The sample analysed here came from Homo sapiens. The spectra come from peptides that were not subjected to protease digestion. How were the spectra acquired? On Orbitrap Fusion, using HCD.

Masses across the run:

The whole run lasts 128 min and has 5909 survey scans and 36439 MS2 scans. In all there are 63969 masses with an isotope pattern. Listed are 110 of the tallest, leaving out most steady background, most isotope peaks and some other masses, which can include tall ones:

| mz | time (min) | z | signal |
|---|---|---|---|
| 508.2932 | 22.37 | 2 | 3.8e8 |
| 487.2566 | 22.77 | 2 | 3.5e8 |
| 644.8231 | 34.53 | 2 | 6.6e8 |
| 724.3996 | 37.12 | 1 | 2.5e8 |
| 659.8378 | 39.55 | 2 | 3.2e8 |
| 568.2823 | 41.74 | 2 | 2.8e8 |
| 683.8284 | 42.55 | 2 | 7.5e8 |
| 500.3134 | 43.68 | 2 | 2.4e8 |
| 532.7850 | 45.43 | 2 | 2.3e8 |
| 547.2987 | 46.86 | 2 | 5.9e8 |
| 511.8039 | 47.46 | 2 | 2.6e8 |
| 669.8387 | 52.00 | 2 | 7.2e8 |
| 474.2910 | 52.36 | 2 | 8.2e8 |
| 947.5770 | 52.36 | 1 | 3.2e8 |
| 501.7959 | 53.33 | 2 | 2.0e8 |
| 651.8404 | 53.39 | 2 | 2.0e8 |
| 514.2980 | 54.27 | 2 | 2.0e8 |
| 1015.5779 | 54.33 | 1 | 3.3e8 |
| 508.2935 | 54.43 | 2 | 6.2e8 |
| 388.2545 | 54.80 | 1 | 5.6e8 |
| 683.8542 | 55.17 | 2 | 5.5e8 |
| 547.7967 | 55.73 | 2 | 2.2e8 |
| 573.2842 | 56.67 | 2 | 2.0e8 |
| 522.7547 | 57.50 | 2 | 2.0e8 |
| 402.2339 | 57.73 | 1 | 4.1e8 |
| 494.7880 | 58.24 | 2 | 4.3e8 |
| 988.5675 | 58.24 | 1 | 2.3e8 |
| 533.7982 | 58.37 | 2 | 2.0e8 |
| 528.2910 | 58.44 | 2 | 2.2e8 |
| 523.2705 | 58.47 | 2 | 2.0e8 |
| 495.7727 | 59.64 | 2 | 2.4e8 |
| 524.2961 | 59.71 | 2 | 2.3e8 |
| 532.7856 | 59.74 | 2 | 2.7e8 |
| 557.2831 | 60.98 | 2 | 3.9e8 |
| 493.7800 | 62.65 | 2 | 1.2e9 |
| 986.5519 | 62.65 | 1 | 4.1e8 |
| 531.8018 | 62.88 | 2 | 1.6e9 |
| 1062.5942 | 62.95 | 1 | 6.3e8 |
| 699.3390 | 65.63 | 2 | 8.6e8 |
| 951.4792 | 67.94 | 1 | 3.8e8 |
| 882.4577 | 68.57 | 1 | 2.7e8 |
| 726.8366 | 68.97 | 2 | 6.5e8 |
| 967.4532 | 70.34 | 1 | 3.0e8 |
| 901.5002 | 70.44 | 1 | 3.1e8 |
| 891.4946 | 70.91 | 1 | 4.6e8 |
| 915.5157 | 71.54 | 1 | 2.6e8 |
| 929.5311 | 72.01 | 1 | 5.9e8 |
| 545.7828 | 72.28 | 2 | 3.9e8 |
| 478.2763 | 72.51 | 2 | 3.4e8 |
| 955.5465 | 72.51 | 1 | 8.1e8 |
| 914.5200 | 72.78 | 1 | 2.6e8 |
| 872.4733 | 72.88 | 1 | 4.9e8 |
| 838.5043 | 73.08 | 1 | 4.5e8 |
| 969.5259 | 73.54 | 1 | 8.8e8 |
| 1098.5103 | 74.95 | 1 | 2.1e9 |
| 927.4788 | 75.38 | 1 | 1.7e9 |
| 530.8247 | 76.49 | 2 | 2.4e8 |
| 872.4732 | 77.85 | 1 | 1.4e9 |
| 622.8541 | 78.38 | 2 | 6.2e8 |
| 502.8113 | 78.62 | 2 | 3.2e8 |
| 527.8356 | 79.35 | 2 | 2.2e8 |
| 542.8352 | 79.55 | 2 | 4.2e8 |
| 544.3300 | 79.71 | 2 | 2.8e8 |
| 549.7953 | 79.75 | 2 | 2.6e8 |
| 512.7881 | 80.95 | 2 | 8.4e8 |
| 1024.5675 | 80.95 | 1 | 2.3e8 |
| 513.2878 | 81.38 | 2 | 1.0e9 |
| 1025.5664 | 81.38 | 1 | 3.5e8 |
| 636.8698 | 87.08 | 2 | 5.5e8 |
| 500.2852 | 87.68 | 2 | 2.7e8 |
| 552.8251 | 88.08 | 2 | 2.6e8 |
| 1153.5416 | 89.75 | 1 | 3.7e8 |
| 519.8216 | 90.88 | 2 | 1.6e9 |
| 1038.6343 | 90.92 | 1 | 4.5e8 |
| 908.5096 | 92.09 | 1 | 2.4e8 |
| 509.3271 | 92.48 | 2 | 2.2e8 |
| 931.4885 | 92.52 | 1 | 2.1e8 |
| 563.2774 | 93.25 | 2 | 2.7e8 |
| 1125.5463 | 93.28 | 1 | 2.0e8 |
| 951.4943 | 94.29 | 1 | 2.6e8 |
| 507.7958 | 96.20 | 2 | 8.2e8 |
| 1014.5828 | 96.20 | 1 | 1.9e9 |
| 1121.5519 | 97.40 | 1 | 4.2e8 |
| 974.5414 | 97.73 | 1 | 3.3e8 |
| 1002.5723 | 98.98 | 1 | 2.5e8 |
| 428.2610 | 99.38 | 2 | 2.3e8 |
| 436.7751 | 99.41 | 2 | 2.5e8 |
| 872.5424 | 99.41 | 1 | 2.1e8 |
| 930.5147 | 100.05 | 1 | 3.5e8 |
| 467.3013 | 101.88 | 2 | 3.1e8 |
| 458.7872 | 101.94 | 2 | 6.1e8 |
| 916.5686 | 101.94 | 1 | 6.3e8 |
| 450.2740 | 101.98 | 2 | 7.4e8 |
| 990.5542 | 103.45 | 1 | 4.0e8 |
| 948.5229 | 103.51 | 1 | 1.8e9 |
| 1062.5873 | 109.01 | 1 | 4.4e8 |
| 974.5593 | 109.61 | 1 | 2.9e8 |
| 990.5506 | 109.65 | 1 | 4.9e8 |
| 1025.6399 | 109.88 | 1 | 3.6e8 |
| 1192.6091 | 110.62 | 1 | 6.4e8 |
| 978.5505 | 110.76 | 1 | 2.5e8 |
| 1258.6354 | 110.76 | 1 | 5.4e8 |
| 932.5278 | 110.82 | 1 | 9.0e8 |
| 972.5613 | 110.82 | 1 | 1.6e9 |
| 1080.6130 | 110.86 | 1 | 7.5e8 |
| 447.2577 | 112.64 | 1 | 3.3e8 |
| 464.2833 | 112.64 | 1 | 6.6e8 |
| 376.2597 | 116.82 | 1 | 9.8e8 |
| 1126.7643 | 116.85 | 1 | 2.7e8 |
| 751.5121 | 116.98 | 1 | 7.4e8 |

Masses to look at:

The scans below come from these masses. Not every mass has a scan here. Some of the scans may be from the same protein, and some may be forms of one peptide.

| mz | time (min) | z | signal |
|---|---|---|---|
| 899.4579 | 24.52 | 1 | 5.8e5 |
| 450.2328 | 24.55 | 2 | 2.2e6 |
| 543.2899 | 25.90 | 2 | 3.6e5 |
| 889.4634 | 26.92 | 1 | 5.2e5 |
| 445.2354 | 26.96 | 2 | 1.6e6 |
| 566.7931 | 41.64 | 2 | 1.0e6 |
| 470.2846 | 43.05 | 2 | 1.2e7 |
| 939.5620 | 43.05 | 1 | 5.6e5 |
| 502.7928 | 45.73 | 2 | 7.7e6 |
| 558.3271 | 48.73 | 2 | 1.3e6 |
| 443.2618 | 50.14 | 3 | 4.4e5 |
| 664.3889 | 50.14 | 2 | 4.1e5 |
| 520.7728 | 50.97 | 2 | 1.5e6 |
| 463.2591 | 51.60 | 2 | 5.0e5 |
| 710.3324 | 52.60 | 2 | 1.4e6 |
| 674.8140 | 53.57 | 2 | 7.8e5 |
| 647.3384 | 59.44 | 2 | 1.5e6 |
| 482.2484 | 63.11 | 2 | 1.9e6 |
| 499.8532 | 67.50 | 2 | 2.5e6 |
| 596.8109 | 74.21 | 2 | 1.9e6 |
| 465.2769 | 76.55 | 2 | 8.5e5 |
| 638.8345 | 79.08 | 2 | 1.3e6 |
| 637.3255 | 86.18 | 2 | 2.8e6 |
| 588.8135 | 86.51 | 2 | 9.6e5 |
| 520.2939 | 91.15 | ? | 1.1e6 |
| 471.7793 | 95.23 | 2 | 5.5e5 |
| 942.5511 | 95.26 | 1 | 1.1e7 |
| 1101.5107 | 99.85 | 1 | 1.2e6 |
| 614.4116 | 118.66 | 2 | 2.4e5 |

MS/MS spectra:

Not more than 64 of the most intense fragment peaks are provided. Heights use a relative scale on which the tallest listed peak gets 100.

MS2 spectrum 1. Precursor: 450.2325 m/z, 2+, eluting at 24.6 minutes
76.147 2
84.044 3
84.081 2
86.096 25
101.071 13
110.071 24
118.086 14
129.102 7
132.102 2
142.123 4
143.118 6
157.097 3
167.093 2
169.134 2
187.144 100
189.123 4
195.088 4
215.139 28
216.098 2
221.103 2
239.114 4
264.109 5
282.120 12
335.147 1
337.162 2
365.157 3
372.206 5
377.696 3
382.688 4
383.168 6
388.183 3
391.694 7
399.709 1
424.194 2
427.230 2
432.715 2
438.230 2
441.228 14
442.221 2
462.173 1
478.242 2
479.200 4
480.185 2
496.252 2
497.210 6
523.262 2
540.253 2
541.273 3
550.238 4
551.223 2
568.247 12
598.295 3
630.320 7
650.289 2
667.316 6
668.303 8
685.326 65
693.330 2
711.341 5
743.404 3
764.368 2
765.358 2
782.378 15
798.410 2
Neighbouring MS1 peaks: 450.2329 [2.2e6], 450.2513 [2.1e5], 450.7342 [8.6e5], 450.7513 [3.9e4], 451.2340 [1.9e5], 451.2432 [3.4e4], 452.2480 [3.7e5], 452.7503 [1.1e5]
Proposed sequence: TLSGHTNAV [high, 99%]
Fragment assignments: 86.096: immonium L/I; 110.071: immonium H; 118.086: y1; 167.093: GH-CO internal; 187.144: a2; 189.123: y2; 195.088: GH internal; 215.139: b2; 216.098: TN internal; 221.103: HT-H2O internal; 239.114: HT internal; 264.109: SGH-H2O internal; 282.120: SGH internal; 382.688: b8-H2O^2; 383.168: SGHT internal; 391.694: b8^2; 399.709: y8^2; 424.194: HTNA internal; 441.228: parent-H2O^2; 478.242: b5-H2O; 496.252: b5; 523.262: y5-H2O; 541.273: y5; 598.295: y6; 667.316: y7-H2O; 668.303: y7-NH3; 685.326: y7; 693.330: b7-H2O; 711.341: b7; 764.368: b8-H2O; 765.358: b8-NH3; 782.378: b8; 798.410: y8

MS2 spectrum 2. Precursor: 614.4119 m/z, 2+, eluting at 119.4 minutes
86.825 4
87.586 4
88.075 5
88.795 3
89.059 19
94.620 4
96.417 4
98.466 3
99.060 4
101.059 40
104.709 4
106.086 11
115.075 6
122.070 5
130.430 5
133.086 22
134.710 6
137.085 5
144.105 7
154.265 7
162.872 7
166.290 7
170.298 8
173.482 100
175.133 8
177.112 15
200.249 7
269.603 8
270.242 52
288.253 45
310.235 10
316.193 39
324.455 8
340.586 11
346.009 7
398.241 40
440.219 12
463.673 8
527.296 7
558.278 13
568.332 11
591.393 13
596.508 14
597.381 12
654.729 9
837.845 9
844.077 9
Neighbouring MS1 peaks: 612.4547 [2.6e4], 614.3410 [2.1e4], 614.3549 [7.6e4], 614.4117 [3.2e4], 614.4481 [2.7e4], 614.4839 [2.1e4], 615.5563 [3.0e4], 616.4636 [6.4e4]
Proposed sequence: unassigned

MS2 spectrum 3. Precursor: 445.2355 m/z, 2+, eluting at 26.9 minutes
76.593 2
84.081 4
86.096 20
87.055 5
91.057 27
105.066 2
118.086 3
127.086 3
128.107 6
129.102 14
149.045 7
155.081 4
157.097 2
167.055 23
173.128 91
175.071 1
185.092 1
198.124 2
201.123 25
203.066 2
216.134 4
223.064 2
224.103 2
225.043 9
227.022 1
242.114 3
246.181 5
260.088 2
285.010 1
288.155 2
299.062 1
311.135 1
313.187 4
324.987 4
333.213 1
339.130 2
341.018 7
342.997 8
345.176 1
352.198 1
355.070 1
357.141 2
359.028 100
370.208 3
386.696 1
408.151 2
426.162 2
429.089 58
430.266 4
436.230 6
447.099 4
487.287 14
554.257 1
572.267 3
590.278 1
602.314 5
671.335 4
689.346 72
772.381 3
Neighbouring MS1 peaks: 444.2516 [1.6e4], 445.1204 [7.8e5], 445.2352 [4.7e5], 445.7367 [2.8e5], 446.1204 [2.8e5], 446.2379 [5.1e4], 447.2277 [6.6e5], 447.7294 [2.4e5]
Proposed sequence: SISDGPSKV [high, 99%]
Fragment assignments: 84.081: immonium K-NH3; 86.096: immonium L/I; 118.086: y1; 127.086: GP-CO internal; 155.081: GP internal; 157.097: PS-CO internal; 173.128: a2; 175.071: SD-CO internal; 185.092: PS internal; 198.124: SK-H2O internal; 201.123: b2; 203.066: SD internal; 216.134: SK internal; 224.103: GPS-H2O internal; 242.114: GPS internal; 246.181: y2; 260.088: SDG internal; 288.155: b3; 313.187: PSK internal; 333.213: y3; 345.176: y7^2; 357.141: SDGP internal; 370.208: GPSK internal; 386.696: b8^2; 430.266: y4; 436.230: parent-H2O^2; 487.287: y5; 602.314: y6; 671.335: y7-H2O; 689.346: y7; 772.381: b8

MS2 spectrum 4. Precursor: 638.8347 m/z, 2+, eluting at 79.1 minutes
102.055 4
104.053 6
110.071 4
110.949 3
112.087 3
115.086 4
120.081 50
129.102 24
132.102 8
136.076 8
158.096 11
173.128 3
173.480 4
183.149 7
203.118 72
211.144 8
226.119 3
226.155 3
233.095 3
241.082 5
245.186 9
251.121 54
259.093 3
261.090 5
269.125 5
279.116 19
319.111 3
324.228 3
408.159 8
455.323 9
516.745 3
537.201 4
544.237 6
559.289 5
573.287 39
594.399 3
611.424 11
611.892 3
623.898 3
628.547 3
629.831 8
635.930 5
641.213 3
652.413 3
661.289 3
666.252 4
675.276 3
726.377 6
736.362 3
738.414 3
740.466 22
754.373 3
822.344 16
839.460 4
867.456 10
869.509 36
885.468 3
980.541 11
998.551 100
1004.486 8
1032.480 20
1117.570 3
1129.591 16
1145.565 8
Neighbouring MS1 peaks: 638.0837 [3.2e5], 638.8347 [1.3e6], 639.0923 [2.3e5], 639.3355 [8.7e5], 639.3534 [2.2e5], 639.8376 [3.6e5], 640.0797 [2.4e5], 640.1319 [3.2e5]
Proposed sequence: FMEEERPLLL [high, 99%]
Fragment assignments: 102.055: immonium E; 104.053: immonium M; 112.087: immonium R-NH3; 120.081: immonium F; 132.102: y1; 183.149: PL-CO internal; 211.144: PL internal; 233.095: ME-CO internal; 241.082: EE-H2O internal; 245.186: y2; 251.121: a2; 259.093: EE internal; 261.090: ME internal; 279.116: b2; 324.228: PLL internal; 408.159: b3; 455.323: y4; 516.745: b8^2; 537.201: b4; 544.237: EEER internal; 573.287: b9^2; 594.399: y5-NH3; 611.424: y5; 629.831: parent-H2O^2; 740.466: y6; 822.344: b6; 869.509: y7; 980.541: y8-H2O; 998.551: y8; 1004.486: a8; 1032.480: b8; 1117.570: a9; 1129.591: y9; 1145.565: b9

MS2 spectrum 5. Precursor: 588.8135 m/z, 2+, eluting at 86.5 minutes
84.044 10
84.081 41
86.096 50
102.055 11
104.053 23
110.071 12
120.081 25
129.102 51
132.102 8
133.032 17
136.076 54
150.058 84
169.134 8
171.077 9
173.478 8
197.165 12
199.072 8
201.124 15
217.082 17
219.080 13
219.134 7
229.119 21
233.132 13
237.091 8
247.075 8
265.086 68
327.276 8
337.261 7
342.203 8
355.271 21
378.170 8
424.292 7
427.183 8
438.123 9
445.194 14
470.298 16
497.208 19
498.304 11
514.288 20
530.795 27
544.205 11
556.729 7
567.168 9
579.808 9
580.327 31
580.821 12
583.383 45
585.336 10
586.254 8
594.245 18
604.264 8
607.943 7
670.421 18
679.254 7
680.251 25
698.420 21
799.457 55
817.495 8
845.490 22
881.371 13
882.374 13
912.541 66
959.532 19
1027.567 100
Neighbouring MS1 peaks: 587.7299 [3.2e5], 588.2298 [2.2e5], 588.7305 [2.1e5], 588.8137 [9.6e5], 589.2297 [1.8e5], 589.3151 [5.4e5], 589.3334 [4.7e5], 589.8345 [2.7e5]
Proposed sequence: KLLDISELDM [high, 99%]
Fragment assignments: 84.044: immonium E-H2O; 84.081: immonium K-NH3; 86.096: immonium L/I; 102.055: immonium E; 104.053: immonium M; 150.058: y1; 199.072: SE-H2O internal; 201.124: IS internal; 217.082: SE internal; 229.119: LD internal; 247.075: y2-H2O; 265.086: y2; 327.276: a3; 337.261: b3-H2O; 342.203: LLD internal; 355.271: b3; 378.170: y3; 445.194: DISE internal; 470.298: b4; 514.288: b9^2; 579.808: parent-H2O^2; 583.383: b5; 594.245: y5; 670.421: b6; 799.457: b7; 912.541: b8; 1027.567: b9
Probably co-isolated: RIIDSLFNTV, 2+, precursor 589.33. Ions: 219.134: y2; 498.304: b4; 585.336: b5; 698.420: b6; 845.490: b7; 959.532: b8

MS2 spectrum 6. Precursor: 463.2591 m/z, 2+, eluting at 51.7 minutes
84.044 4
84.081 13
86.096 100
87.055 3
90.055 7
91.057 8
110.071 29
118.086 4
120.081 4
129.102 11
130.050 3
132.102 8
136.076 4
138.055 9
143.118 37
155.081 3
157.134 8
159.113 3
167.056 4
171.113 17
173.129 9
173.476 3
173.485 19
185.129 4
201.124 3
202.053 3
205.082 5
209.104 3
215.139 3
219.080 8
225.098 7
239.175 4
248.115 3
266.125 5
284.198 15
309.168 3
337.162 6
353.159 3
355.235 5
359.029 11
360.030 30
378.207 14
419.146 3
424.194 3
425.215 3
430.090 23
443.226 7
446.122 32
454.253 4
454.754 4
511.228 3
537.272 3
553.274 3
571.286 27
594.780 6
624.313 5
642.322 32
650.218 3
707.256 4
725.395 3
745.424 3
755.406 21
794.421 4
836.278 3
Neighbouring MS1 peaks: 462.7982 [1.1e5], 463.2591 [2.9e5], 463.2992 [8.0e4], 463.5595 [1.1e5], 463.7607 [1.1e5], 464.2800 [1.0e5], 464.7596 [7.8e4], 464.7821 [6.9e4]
Proposed sequence: GLLAGAHSSL [high, 99%]
Fragment assignments: 86.096: immonium L/I; 110.071: immonium H; 132.102: y1; 143.118: a2; 157.134: LA-CO internal; 171.113: b2; 185.129: LA internal; 201.124: y2-H2O; 209.104: AH internal; 225.098: HS internal; 266.125: GAH internal; 284.198: b3; 337.162: AGAH internal; 353.159: GAHS internal; 355.235: b4; 378.207: y8^2; 425.215: y4-H2O; 443.226: y4; 454.253: parent-H2O^2; 454.754: parent-H2O^2 isotope; 553.274: y6-H2O; 571.286: y6; 624.313: y7-H2O; 642.322: y7; 755.406: y8; 794.421: b9

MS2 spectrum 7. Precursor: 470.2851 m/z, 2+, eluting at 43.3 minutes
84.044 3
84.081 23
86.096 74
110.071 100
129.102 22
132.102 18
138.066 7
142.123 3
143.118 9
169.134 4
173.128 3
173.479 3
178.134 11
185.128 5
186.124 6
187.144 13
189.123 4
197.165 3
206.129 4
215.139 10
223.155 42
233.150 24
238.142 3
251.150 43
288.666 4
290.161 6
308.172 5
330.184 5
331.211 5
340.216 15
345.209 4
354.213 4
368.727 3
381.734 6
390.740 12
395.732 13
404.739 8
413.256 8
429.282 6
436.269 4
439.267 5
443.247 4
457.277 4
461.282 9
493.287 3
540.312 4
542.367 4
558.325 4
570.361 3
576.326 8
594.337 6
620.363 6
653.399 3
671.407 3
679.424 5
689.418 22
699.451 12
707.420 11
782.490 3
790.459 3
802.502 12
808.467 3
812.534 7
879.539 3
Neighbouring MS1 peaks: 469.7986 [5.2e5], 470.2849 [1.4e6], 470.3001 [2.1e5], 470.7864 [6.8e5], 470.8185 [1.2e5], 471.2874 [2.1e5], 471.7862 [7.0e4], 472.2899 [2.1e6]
Proposed sequence: HLGKGTLTL [high, 99%]
Fragment assignments: 84.081: immonium K-NH3; 86.096: immonium L/I; 110.071: immonium H; 132.102: y1; 186.124: GK internal; 215.139: y2-H2O; 223.155: a2; 233.150: y2; 238.142: b5-H2O^2; 251.150: b2; 288.666: b6-H2O^2; 290.161: b3-H2O; 308.172: b3; 354.213: b7^2; 395.732: b8-H2O^2; 404.739: b8^2; 436.269: b4; 461.282: parent-H2O^2; 493.287: b5; 576.326: b6-H2O; 594.337: b6; 671.407: y7-H2O; 679.424: a7; 689.418: y7; 707.420: b7; 790.459: b8-H2O; 802.502: y8; 808.467: b8

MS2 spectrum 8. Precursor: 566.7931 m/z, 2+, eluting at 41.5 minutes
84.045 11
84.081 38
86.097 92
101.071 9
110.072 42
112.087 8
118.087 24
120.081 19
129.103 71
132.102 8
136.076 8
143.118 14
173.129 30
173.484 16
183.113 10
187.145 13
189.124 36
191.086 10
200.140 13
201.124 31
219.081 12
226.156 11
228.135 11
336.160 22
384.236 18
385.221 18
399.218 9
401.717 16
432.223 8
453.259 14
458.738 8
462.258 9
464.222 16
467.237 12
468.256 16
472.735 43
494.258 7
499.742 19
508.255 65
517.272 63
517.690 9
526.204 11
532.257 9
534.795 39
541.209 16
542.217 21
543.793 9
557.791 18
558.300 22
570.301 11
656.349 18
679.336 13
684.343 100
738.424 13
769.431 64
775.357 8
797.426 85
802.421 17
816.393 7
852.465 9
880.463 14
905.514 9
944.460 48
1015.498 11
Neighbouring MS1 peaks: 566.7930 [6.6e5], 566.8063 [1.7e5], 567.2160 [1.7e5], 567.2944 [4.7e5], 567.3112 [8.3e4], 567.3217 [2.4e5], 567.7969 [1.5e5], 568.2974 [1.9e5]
Proposed sequence: NLREGNIM[+15.9949]AV [high, 99%]
Fragment assignments: 84.045: immonium E-H2O; 86.097: immonium L/I; 112.087: immonium R-NH3; 118.087: y1; 189.124: y2; 191.086: M[+15.9949]A-CO internal; 200.140: a2; 219.081: M[+15.9949]A internal; 228.135: b2; 336.160: y3; 384.236: b3; 399.218: b7^2; 464.222: b8-NH3^2; 472.735: b8^2; 499.742: b9-NH3^2; 508.255: b9^2; 534.795: parent-CH4SO^2; 557.791: parent-H2O^2; 570.301: b5; 656.349: a6; 684.343: b6; 769.431: a7; 797.426: b7; 880.463: b8-CH4SO; 944.460: b8; 1015.498: b9

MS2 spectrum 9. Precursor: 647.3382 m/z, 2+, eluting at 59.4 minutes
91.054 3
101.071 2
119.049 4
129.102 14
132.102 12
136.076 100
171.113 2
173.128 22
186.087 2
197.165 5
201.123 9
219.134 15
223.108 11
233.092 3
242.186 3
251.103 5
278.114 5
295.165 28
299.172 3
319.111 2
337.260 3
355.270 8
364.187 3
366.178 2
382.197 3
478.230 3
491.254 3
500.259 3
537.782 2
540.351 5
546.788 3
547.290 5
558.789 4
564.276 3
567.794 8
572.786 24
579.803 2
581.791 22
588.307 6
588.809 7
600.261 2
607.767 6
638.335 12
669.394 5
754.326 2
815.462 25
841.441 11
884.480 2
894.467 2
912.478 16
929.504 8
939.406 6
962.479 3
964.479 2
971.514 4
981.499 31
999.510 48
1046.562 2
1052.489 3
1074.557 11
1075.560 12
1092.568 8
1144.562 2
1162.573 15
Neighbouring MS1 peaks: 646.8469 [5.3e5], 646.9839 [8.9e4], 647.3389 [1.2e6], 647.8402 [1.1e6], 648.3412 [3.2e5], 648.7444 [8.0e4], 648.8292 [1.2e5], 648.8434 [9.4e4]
Proposed sequence: KILGQEGDASYL [high, 99%]
Fragment assignments: 101.071: immonium Q; 132.102: y1; 136.076: immonium Y; 171.113: LG internal; 186.087: GQ internal; 223.108: SY-CO internal; 233.092: SY-H2O internal; 242.186: b2; 251.103: SY internal; 295.165: y2; 299.172: LGQ internal; 337.260: b3-H2O; 355.270: b3; 364.187: y3-H2O; 382.197: y3; 491.254: b10-H2O^2; 500.259: b10^2; 540.351: b5; 572.786: b11-H2O^2; 581.791: b11^2; 638.335: parent-H2O^2; 669.394: b6; 754.326: y7; 841.441: b8; 884.480: a9; 894.467: b9-H2O; 912.478: b9; 939.406: y9; 971.514: a10; 981.499: b10-H2O; 999.510: b10; 1052.489: y10; 1144.562: b11-H2O; 1162.573: b11

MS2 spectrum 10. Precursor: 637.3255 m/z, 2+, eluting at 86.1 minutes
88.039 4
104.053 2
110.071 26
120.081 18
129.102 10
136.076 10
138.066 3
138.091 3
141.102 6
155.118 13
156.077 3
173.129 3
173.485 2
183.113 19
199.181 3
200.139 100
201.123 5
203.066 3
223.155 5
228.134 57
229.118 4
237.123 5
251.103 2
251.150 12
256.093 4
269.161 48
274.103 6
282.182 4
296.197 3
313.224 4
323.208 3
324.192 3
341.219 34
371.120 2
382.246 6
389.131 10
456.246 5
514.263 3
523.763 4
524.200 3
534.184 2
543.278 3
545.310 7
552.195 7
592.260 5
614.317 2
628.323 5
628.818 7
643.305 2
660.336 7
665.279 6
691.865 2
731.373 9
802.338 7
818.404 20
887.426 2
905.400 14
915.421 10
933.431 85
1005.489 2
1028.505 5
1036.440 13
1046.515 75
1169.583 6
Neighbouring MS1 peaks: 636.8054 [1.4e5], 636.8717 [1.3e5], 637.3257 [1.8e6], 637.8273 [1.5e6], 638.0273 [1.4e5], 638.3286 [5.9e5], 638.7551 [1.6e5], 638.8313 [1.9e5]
Proposed sequence: NLIDSADYIHL [high, 99%]
Fragment assignments: 88.039: immonium D; 110.071: immonium H; 136.076: immonium Y; 200.139: a2; 201.123: ID-CO internal; 203.066: DS internal; 228.134: b2; 229.118: ID internal; 251.150: y2-H2O; 256.093: DSA-H2O internal; 269.161: y2; 274.103: DSA internal; 313.224: a3; 323.208: b3-H2O; 324.192: b3-NH3; 341.219: b3; 382.246: y3; 389.131: DSAD internal; 456.246: b4; 523.763: y9^2; 543.278: b5; 545.310: y4; 614.317: b6; 628.323: parent-H2O^2; 628.818: parent-NH3^2; 660.336: y5; 731.373: y6; 818.404: y7; 915.421: y8-H2O; 933.431: y8; 1005.489: b9; 1028.505: y9-H2O; 1046.515: y9

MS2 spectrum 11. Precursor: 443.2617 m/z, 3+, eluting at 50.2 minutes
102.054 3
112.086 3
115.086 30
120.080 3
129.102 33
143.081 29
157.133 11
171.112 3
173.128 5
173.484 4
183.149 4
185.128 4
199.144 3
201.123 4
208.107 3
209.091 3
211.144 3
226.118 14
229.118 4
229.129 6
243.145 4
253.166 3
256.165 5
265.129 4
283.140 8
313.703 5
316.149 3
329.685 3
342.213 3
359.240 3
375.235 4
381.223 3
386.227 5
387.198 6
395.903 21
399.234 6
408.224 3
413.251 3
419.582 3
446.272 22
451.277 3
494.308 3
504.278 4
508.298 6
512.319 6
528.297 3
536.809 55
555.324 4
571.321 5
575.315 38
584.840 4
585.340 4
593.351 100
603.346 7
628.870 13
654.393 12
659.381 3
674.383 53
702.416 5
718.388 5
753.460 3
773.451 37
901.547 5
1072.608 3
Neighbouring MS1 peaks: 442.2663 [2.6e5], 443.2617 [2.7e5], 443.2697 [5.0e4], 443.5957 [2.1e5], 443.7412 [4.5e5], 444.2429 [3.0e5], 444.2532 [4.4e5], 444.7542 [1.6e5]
Proposed sequence: AALGNKVVESLRA [high, 99%]
Fragment assignments: 102.054: immonium E; 112.086: immonium R-NH3; 115.086: a2; 143.081: b2; 157.133: AL-CO internal; 171.112: LG internal; 173.128: SL-CO internal; 185.128: AL internal; 199.144: VV internal; 201.123: SL internal; 229.118: VE internal; 229.129: y2-NH3; 243.145: NK internal; 256.165: b3; 316.149: VES internal; 342.213: y3-NH3; 359.240: y3; 395.903: y11^3; 399.234: GNKV internal; 413.251: LGNK internal; 419.582: y12^3; 446.272: y4; 451.277: y8^2; 508.298: y9^2; 528.297: y10-NH3^2; 536.809: y10^2; 555.324: b6; 575.315: y5; 584.840: y11-NH3^2; 585.340: y11-NH3^2 isotope; 593.351: y11^2; 628.870: y12^2; 654.393: b7; 674.383: y6; 753.460: b8; 773.451: y7; 901.547: y8; 1072.608: y10

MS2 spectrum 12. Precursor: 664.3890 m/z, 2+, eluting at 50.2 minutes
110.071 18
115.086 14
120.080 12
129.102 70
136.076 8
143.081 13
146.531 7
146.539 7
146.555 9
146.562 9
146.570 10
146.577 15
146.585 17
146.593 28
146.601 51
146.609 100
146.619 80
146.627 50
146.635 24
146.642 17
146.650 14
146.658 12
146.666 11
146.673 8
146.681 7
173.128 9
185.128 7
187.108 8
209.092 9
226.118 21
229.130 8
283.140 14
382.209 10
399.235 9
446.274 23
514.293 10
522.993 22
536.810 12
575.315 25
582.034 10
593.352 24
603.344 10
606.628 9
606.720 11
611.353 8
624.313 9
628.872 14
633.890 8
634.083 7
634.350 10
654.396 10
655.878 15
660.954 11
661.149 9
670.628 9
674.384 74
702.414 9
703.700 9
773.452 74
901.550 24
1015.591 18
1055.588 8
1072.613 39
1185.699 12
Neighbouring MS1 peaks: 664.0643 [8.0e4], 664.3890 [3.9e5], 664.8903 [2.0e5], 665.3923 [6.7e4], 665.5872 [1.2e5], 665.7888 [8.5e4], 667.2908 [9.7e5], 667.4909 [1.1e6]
Same neutral mass as scan 11, at another charge and at about the same time. Recurring here: that scan's y5, y6, y7, y8, y10, y10^2, y11^2 and y12^2.
Proposed sequence: AALGNKVVESLRA [high, 99%]
Fragment assignments: 115.086: a2; 143.081: b2; 229.130: y2-NH3; 399.235: GNKV internal; 446.274: y4; 536.810: y10^2; 575.315: y5; 593.352: y11^2; 611.353: b12-NH3^2; 628.872: y12^2; 654.396: b7; 655.878: parent-NH3^2; 674.384: y6; 773.452: y7; 901.550: y8; 1015.591: y9; 1055.588: y10-NH3; 1072.613: y10; 1185.699: y11

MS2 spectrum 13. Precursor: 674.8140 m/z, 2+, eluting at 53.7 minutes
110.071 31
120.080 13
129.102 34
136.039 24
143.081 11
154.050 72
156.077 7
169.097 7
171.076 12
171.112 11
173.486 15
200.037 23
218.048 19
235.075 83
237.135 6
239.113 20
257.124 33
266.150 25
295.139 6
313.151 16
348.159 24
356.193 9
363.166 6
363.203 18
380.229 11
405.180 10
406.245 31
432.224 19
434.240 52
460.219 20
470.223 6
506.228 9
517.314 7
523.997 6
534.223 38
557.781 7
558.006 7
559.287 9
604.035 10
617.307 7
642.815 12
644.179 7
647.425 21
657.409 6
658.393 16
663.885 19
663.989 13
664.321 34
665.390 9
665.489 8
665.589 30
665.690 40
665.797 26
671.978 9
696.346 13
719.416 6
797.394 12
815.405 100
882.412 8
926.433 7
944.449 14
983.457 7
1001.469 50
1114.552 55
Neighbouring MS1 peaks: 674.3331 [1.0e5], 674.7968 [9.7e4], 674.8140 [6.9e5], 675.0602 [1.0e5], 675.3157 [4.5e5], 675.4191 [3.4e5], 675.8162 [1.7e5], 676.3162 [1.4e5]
Proposed sequence: SM[+15.9949]IGEPTNFVHT [high, 99%]
Fragment assignments: 110.071: immonium H; 120.080: immonium F; 171.076: b2-CH4SO; 171.112: IG internal; 235.075: b2; 237.135: VH internal; 239.113: y2-H2O; 257.124: y2; 295.139: PTN-H2O internal; 313.151: PTN internal; 348.159: b3; 356.193: y3; 363.166: TNF internal; 405.180: b4; 460.219: PTNF internal; 470.223: b5-CH4SO; 506.228: a5; 534.223: b5; 557.781: y10^2; 559.287: PTNFV internal; 617.307: y5; 642.815: parent-CH4SO^2; 696.346: PTNFVH internal; 797.394: y7-H2O; 815.405: y7; 926.433: y8-H2O; 944.449: y8; 983.457: y9-H2O; 1001.469: y9; 1114.552: y10

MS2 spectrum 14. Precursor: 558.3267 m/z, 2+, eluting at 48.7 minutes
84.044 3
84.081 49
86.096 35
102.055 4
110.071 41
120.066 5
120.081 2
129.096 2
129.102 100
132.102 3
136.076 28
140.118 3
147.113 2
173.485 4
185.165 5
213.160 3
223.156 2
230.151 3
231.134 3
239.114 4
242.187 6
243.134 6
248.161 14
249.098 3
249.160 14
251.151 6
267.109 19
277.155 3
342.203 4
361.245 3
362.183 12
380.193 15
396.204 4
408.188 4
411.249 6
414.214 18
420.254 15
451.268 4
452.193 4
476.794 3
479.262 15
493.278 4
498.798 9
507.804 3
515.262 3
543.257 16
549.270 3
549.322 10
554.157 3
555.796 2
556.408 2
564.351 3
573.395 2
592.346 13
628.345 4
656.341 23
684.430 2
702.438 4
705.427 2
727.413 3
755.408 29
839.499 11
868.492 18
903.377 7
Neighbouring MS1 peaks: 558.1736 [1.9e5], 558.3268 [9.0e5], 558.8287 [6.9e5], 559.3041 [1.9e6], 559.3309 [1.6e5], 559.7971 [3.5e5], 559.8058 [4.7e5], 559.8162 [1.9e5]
Proposed sequence: YLHELVIKT [high, 99%]
Fragment assignments: 84.044: immonium E-H2O; 84.081: immonium K-NH3; 86.096: immonium L/I; 102.055: y1-H2O; 110.071: immonium H; 120.066: y1; 136.076: immonium Y; 185.165: LV-CO internal; 213.160: LV internal; 223.156: LH-CO internal; 230.151: y2-H2O; 231.134: y2-NH3; 239.114: HE-CO internal; 242.187: IK internal; 243.134: EL internal; 248.161: y2; 249.098: HE-H2O internal; 249.160: a2; 251.151: LH internal; 267.109: HE internal; 277.155: b2; 342.203: ELV internal; 361.245: y3; 362.183: LHE-H2O internal; 380.193: LHE internal; 396.204: b3-H2O; 411.249: y7-H2O^2; 414.214: b3; 420.254: y7^2; 476.794: y8^2; 479.262: HELV internal; 493.278: LHEL internal; 498.798: b8^2; 515.262: a4; 543.257: b4; 549.322: parent-H2O^2; 573.395: y5; 628.345: a5; 656.341: b5; 684.430: y6-H2O; 702.438: y6; 727.413: a6; 755.408: b6; 839.499: y7; 868.492: b7

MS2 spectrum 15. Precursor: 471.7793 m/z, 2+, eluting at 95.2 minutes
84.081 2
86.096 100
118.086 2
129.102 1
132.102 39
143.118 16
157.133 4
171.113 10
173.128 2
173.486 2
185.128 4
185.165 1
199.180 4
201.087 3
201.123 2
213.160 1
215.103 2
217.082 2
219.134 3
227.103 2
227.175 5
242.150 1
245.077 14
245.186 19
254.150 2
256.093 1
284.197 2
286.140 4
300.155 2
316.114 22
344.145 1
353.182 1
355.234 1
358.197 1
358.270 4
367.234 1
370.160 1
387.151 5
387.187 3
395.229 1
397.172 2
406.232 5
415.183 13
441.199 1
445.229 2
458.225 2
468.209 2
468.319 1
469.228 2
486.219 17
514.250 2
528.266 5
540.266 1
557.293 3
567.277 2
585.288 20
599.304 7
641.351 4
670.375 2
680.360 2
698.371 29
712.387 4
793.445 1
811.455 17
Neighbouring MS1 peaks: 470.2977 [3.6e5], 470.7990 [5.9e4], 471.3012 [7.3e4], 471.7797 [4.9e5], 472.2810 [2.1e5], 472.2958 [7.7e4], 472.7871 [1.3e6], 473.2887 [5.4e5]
Proposed sequence: AVDEAVILL [high, 98%]
Fragment assignments: 86.096: immonium L/I; 132.102: y1; 143.118: a2; 171.113: b2; 185.165: VI-CO internal; 201.087: EA internal; 213.160: VI internal; 215.103: VD internal; 217.082: DE-CO internal; 227.175: y2-H2O; 245.077: DE internal; 245.186: y2; 284.197: AVI internal; 286.140: b3; 300.155: EAV internal; 316.114: DEA internal; 344.145: VDE internal; 358.270: y3; 387.187: a4; 397.172: b4-H2O; 415.183: b4; 458.225: a5; 468.209: b5-H2O; 486.219: b5; 557.293: a6; 567.277: b6-H2O; 585.288: b6; 670.375: a7; 680.360: b7-H2O; 698.371: b7; 793.445: b8-H2O; 811.455: b8

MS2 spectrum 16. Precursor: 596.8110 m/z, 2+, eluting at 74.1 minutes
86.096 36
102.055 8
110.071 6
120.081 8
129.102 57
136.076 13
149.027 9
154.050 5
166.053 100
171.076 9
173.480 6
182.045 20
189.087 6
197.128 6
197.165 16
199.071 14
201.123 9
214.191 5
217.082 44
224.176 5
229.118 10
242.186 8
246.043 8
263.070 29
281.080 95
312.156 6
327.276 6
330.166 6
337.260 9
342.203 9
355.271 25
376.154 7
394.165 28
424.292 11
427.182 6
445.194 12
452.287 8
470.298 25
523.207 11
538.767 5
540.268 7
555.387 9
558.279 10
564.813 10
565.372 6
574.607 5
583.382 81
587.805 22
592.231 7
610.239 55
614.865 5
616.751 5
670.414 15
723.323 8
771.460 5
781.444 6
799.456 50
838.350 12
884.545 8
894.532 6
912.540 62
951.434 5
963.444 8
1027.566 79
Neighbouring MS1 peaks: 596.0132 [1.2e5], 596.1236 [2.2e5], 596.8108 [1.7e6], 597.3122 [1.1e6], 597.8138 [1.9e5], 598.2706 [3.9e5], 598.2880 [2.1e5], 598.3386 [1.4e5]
Against scan 5, the neutral mass is about 16.00 Da heavier. Shared peaks include scan 5's b3, b4, b5, b6, b7, b8 and b9. Shifted by that mass: that scan's y1 to 166.053, y2 to 281.080, y3 to 394.165, y5 to 610.239.
Proposed sequence: KLLDISELDM[+15.9949] [high, 99%]
Fragment assignments: 86.096: immonium L/I; 102.055: immonium E; 166.053: y1; 201.123: IS internal; 214.191: a2; 217.082: y2-CH4SO; 224.176: b2-H2O; 229.118: LD internal; 242.186: b2; 263.070: y2-H2O; 281.080: y2; 327.276: a3; 330.166: y3-CH4SO; 337.260: b3-H2O; 342.203: LLD internal; 355.271: b3; 376.154: y3-H2O; 394.165: y3; 445.194: DISE internal; 452.287: b4-H2O; 470.298: b4; 523.207: y4; 555.387: a5; 564.813: parent-CH4SO^2; 565.372: b5-H2O; 583.382: b5; 587.805: parent-H2O^2; 592.231: y5-H2O; 610.239: y5; 670.414: b6; 723.323: y6; 771.460: a7; 781.444: b7-H2O; 799.456: b7; 838.350: y7; 884.545: a8; 894.532: b8-H2O; 912.540: b8; 951.434: y8; 1027.566: b9

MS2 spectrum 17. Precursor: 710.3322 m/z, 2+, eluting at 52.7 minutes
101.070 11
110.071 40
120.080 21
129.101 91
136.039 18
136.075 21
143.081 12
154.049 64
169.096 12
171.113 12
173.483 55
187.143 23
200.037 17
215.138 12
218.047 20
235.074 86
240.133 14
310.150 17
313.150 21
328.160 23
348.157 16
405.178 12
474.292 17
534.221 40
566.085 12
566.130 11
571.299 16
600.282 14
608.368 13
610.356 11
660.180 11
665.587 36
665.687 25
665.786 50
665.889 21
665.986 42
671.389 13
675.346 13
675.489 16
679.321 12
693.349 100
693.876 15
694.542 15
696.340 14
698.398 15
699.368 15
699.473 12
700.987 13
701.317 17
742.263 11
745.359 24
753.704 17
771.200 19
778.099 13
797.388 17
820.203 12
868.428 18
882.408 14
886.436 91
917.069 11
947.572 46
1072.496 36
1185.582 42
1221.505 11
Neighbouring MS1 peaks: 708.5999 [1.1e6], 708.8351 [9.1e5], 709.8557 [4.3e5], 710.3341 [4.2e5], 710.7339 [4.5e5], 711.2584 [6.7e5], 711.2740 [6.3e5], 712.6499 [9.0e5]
Against scan 13, the neutral mass is about 71.04 Da heavier. Shared peaks include scan 13's b2, b3, b4 and b5. Shifted by that mass: that scan's y2 to 328.160 (y3 here), y7 to 886.436 (y8 here), y9 to 1072.496 (y10 here), y10 to 1185.582 (y11 here).
Proposed sequence: SM[+15.9949]IGEPTNFVHTA [fairly high, 90%]
Fragment assignments: 110.071: immonium H; 120.080: immonium F; 235.074: b2; 310.150: y3-H2O; 313.150: PTN internal; 328.160: y3; 348.157: b3; 405.178: b4; 534.221: b5; 696.340: PTNFVH internal; 701.317: parent-H2O^2; 868.428: y8-H2O; 886.436: y8; 1072.496: y10; 1185.582: y11

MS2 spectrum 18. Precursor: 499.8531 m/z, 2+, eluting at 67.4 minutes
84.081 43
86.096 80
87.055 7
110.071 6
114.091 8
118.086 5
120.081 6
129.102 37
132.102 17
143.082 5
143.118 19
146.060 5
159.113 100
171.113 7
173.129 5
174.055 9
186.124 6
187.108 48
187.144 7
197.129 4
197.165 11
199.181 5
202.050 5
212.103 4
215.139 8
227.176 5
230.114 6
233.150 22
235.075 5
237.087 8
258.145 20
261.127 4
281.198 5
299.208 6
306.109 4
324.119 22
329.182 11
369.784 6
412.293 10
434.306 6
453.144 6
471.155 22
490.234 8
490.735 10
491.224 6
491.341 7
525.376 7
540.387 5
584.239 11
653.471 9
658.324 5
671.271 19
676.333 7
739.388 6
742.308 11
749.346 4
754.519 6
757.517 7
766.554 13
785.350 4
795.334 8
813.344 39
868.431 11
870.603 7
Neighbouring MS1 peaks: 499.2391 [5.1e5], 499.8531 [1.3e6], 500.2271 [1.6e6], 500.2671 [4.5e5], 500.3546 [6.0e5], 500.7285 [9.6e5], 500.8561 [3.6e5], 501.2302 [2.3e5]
Proposed sequence: KIGKLIITL [high, 99%]
Fragment assignments: 84.081: immonium K-NH3; 86.096: immonium L/I; 114.091: y1-H2O; 132.102: y1; 215.139: y2-H2O; 233.150: y2; 281.198: b3-H2O; 299.208: b3; 412.293: IGKL internal; 434.306: b8^2; 491.341: parent-NH3^2; 540.387: b5; 653.471: b6; 757.517: y7; 766.554: b7; 870.603: y8

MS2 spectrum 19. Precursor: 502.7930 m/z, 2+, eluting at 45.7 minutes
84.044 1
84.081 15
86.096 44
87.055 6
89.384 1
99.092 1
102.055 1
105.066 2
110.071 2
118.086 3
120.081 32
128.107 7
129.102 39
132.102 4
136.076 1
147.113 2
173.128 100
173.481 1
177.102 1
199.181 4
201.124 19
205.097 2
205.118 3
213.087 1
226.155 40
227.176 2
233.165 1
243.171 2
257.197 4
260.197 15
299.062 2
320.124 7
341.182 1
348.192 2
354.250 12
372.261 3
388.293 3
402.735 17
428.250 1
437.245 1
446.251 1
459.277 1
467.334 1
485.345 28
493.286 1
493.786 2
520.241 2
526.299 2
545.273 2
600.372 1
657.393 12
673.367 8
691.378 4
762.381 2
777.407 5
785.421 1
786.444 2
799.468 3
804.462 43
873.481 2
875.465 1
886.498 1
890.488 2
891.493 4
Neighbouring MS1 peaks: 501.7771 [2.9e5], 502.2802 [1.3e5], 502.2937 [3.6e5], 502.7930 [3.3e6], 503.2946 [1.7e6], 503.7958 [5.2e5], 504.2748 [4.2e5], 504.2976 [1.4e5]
Proposed sequence: SIFGDPKKL [low, 50%] or SIFGDPKKI [low, 50%]
I/L variants: identical fragment masses.
Fragment assignments, taking the likeliest candidate: 84.081: immonium K-NH3; 86.096: immonium L/I; 120.081: immonium F; 132.102: y1; 173.128: a2; 177.102: FG-CO internal; 201.124: b2; 205.097: FG internal; 213.087: DP internal; 226.155: PK internal; 243.171: y2-NH3; 257.197: KK internal; 260.197: y2; 320.124: FGD internal; 341.182: DPK internal; 348.192: b3; 354.250: PKK internal; 388.293: y3; 402.735: y7^2; 437.245: b8^2; 459.277: y8^2; 467.334: y4-H2O; 485.345: y4; 493.786: parent-H2O^2; 520.241: b5; 600.372: y5; 657.393: y6; 786.444: y7-H2O; 804.462: y7; 873.481: b8

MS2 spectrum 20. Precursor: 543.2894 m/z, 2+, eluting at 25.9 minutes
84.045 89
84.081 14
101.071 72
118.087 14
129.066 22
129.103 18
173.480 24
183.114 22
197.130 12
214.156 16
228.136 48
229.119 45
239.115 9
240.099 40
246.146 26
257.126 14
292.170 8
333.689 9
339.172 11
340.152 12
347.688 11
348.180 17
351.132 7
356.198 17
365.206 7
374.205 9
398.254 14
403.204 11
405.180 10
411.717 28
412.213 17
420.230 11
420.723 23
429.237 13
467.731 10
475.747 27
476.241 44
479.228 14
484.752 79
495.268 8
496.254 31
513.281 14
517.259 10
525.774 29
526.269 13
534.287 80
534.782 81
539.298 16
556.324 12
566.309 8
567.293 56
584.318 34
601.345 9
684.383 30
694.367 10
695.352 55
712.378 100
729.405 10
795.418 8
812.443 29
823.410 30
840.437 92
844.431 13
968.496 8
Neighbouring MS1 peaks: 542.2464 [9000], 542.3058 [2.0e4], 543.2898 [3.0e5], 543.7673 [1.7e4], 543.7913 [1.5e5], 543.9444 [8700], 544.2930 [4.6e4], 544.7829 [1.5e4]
Proposed sequence: QLRDAQQQV [high, 99%]
Fragment assignments: 84.045: immonium Q-NH3; 101.071: a1; 118.087: y1; 214.156: a2; 228.136: y2-H2O; 229.119: y2-NH3; 246.146: y2; 257.126: QQ internal; 347.688: b6-H2O^2; 348.180: b6-NH3^2; 374.205: y3; 398.254: b3; 411.717: b7-H2O^2; 412.213: b7-NH3^2; 420.723: b7^2; 475.747: b8-H2O^2; 476.241: b8-NH3^2; 484.752: b8^2; 495.268: b4-H2O; 496.254: b4-NH3; 513.281: b4; 534.287: parent-H2O^2; 534.782: parent-NH3^2; 556.324: a5; 566.309: b5-H2O; 567.293: b5-NH3; 584.318: b5; 684.383: a6; 694.367: b6-H2O; 695.352: b6-NH3; 712.378: b6; 812.443: a7; 823.410: b7-NH3; 840.437: b7; 844.431: y7; 968.496: b8

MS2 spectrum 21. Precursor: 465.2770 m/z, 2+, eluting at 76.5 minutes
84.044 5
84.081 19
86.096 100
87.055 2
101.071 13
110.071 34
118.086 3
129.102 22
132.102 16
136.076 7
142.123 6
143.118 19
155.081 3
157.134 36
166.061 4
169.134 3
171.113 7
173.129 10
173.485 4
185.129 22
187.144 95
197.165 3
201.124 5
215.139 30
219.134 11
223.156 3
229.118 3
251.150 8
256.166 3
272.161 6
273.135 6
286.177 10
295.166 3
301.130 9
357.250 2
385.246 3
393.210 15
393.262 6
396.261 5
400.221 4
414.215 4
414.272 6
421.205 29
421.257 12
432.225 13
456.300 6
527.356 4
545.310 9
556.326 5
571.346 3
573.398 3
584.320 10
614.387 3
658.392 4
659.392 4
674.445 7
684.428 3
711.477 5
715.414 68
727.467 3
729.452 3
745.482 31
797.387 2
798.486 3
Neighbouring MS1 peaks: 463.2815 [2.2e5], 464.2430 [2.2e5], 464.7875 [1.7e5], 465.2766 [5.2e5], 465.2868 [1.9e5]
Proposed sequence: LTGLLYHL [medium, 75%] or TLGLIWNI [very low, 5%] or something else [very low, 20%]
More than one peptide fits the precursor and some of the fragments.
Fragment assignments, taking the likeliest candidate: 86.096: immonium L/I; 110.071: immonium H; 132.102: y1; 136.076: immonium Y; 143.118: GL-CO internal; 171.113: GL internal; 187.144: a2; 215.139: b2; 251.150: y2-H2O; 272.161: b3; 273.135: YH-CO internal; 301.130: YH internal; 357.250: a4; 385.246: b4; 414.215: y3-H2O; 432.225: y3; 545.310: y4; 658.392: y5; 715.414: y6
Probably co-isolated: ALATKLLSL, 2+, precursor 465.31. Ions: 185.129: b2; 219.134: y2; 256.166: b3; 573.398: y5; 674.445: y6; 711.477: b7; 745.482: y7

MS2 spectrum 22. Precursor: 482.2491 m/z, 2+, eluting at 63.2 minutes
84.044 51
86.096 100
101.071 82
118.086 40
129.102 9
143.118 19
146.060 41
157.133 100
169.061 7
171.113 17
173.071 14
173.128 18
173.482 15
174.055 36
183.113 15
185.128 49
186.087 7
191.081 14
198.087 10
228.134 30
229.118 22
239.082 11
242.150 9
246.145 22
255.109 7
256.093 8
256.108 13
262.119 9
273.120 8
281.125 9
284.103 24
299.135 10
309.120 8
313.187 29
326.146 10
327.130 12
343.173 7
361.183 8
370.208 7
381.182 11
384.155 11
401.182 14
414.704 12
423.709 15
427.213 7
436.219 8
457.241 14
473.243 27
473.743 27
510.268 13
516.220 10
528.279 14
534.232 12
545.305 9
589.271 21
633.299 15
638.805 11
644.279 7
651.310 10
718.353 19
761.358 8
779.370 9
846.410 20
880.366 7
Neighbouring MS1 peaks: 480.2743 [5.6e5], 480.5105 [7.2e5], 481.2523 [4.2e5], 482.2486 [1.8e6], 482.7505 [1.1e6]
Proposed sequence: unassigned

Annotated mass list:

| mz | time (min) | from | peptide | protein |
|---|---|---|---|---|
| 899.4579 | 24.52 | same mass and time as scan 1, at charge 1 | TLSGHTNAV | PLRG1 |
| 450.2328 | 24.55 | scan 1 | TLSGHTNAV | PLRG1 |
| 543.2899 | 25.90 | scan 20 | QLRDAQQQV | KIFC1 |
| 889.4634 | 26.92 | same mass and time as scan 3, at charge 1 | SISDGPSKV | COIL |
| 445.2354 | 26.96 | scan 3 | SISDGPSKV | COIL |
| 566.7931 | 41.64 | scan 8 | NLREGNIM[+15.9949]AV | BCL6 |
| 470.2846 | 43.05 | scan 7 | HLGKGTLTL | PSMD2 |
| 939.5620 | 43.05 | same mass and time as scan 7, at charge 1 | HLGKGTLTL | PSMD2 |
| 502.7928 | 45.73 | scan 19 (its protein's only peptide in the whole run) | SIFGDPKKL (I or L uncertain) | MAGEA6 (or a close relative) (rests on one peptide) |
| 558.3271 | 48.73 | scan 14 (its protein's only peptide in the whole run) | YLHELVIKT | RMC1 (rests on one peptide) |
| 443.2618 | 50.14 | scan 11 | AALGNKVVESLRA | ILF2 |
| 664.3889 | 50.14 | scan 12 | AALGNKVVESLRA | ILF2 |
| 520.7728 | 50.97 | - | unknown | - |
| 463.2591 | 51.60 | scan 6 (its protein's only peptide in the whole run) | GLLAGAHSSL | PLD3 (rests on one peptide) |
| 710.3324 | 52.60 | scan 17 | SM[+15.9949]IGEPTNFVHTA | CDC42SE2 |
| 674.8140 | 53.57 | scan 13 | SM[+15.9949]IGEPTNFVHT | CDC42SE2 |
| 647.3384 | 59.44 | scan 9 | KILGQEGDASYL | ILF2 |
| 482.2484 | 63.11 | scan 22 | unknown | - |
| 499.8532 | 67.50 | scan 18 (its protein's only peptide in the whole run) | KIGKLIITL | CHD9 (rests on one peptide) |
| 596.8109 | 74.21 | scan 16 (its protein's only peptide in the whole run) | KLLDISELDM[+15.9949] | NELFA (rests on one peptide) |
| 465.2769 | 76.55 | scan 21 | LTGLLYHL (uncertain) | - |
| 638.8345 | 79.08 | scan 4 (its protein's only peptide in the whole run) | FMEEERPLLL | NRG1 (rests on one peptide) |
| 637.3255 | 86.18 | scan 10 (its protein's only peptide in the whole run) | NLIDSADYIHL | GYG2 (rests on one peptide) |
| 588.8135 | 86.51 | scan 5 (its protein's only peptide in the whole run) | KLLDISELDM | NELFA (rests on one peptide) |
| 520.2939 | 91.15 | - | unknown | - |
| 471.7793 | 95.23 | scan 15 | AVDEAVILL | DHX30 |
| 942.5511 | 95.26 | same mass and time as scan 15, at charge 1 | AVDEAVILL | DHX30 |
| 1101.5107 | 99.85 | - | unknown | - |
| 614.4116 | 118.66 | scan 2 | unknown | - |

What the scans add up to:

- Scans 9, 11 and 12: 2 peptides of Interleukin enhancer-binding factor 2 (ILF2, Q12905). These scans cover residues 136-148 and 328-339 of its 390 residues.
- Scans 13 and 17: 2 peptides of CDC42 small effector protein 2 (CDC42SE2, Q9NRR3). These scans cover residues 27-39 of its 84 residues.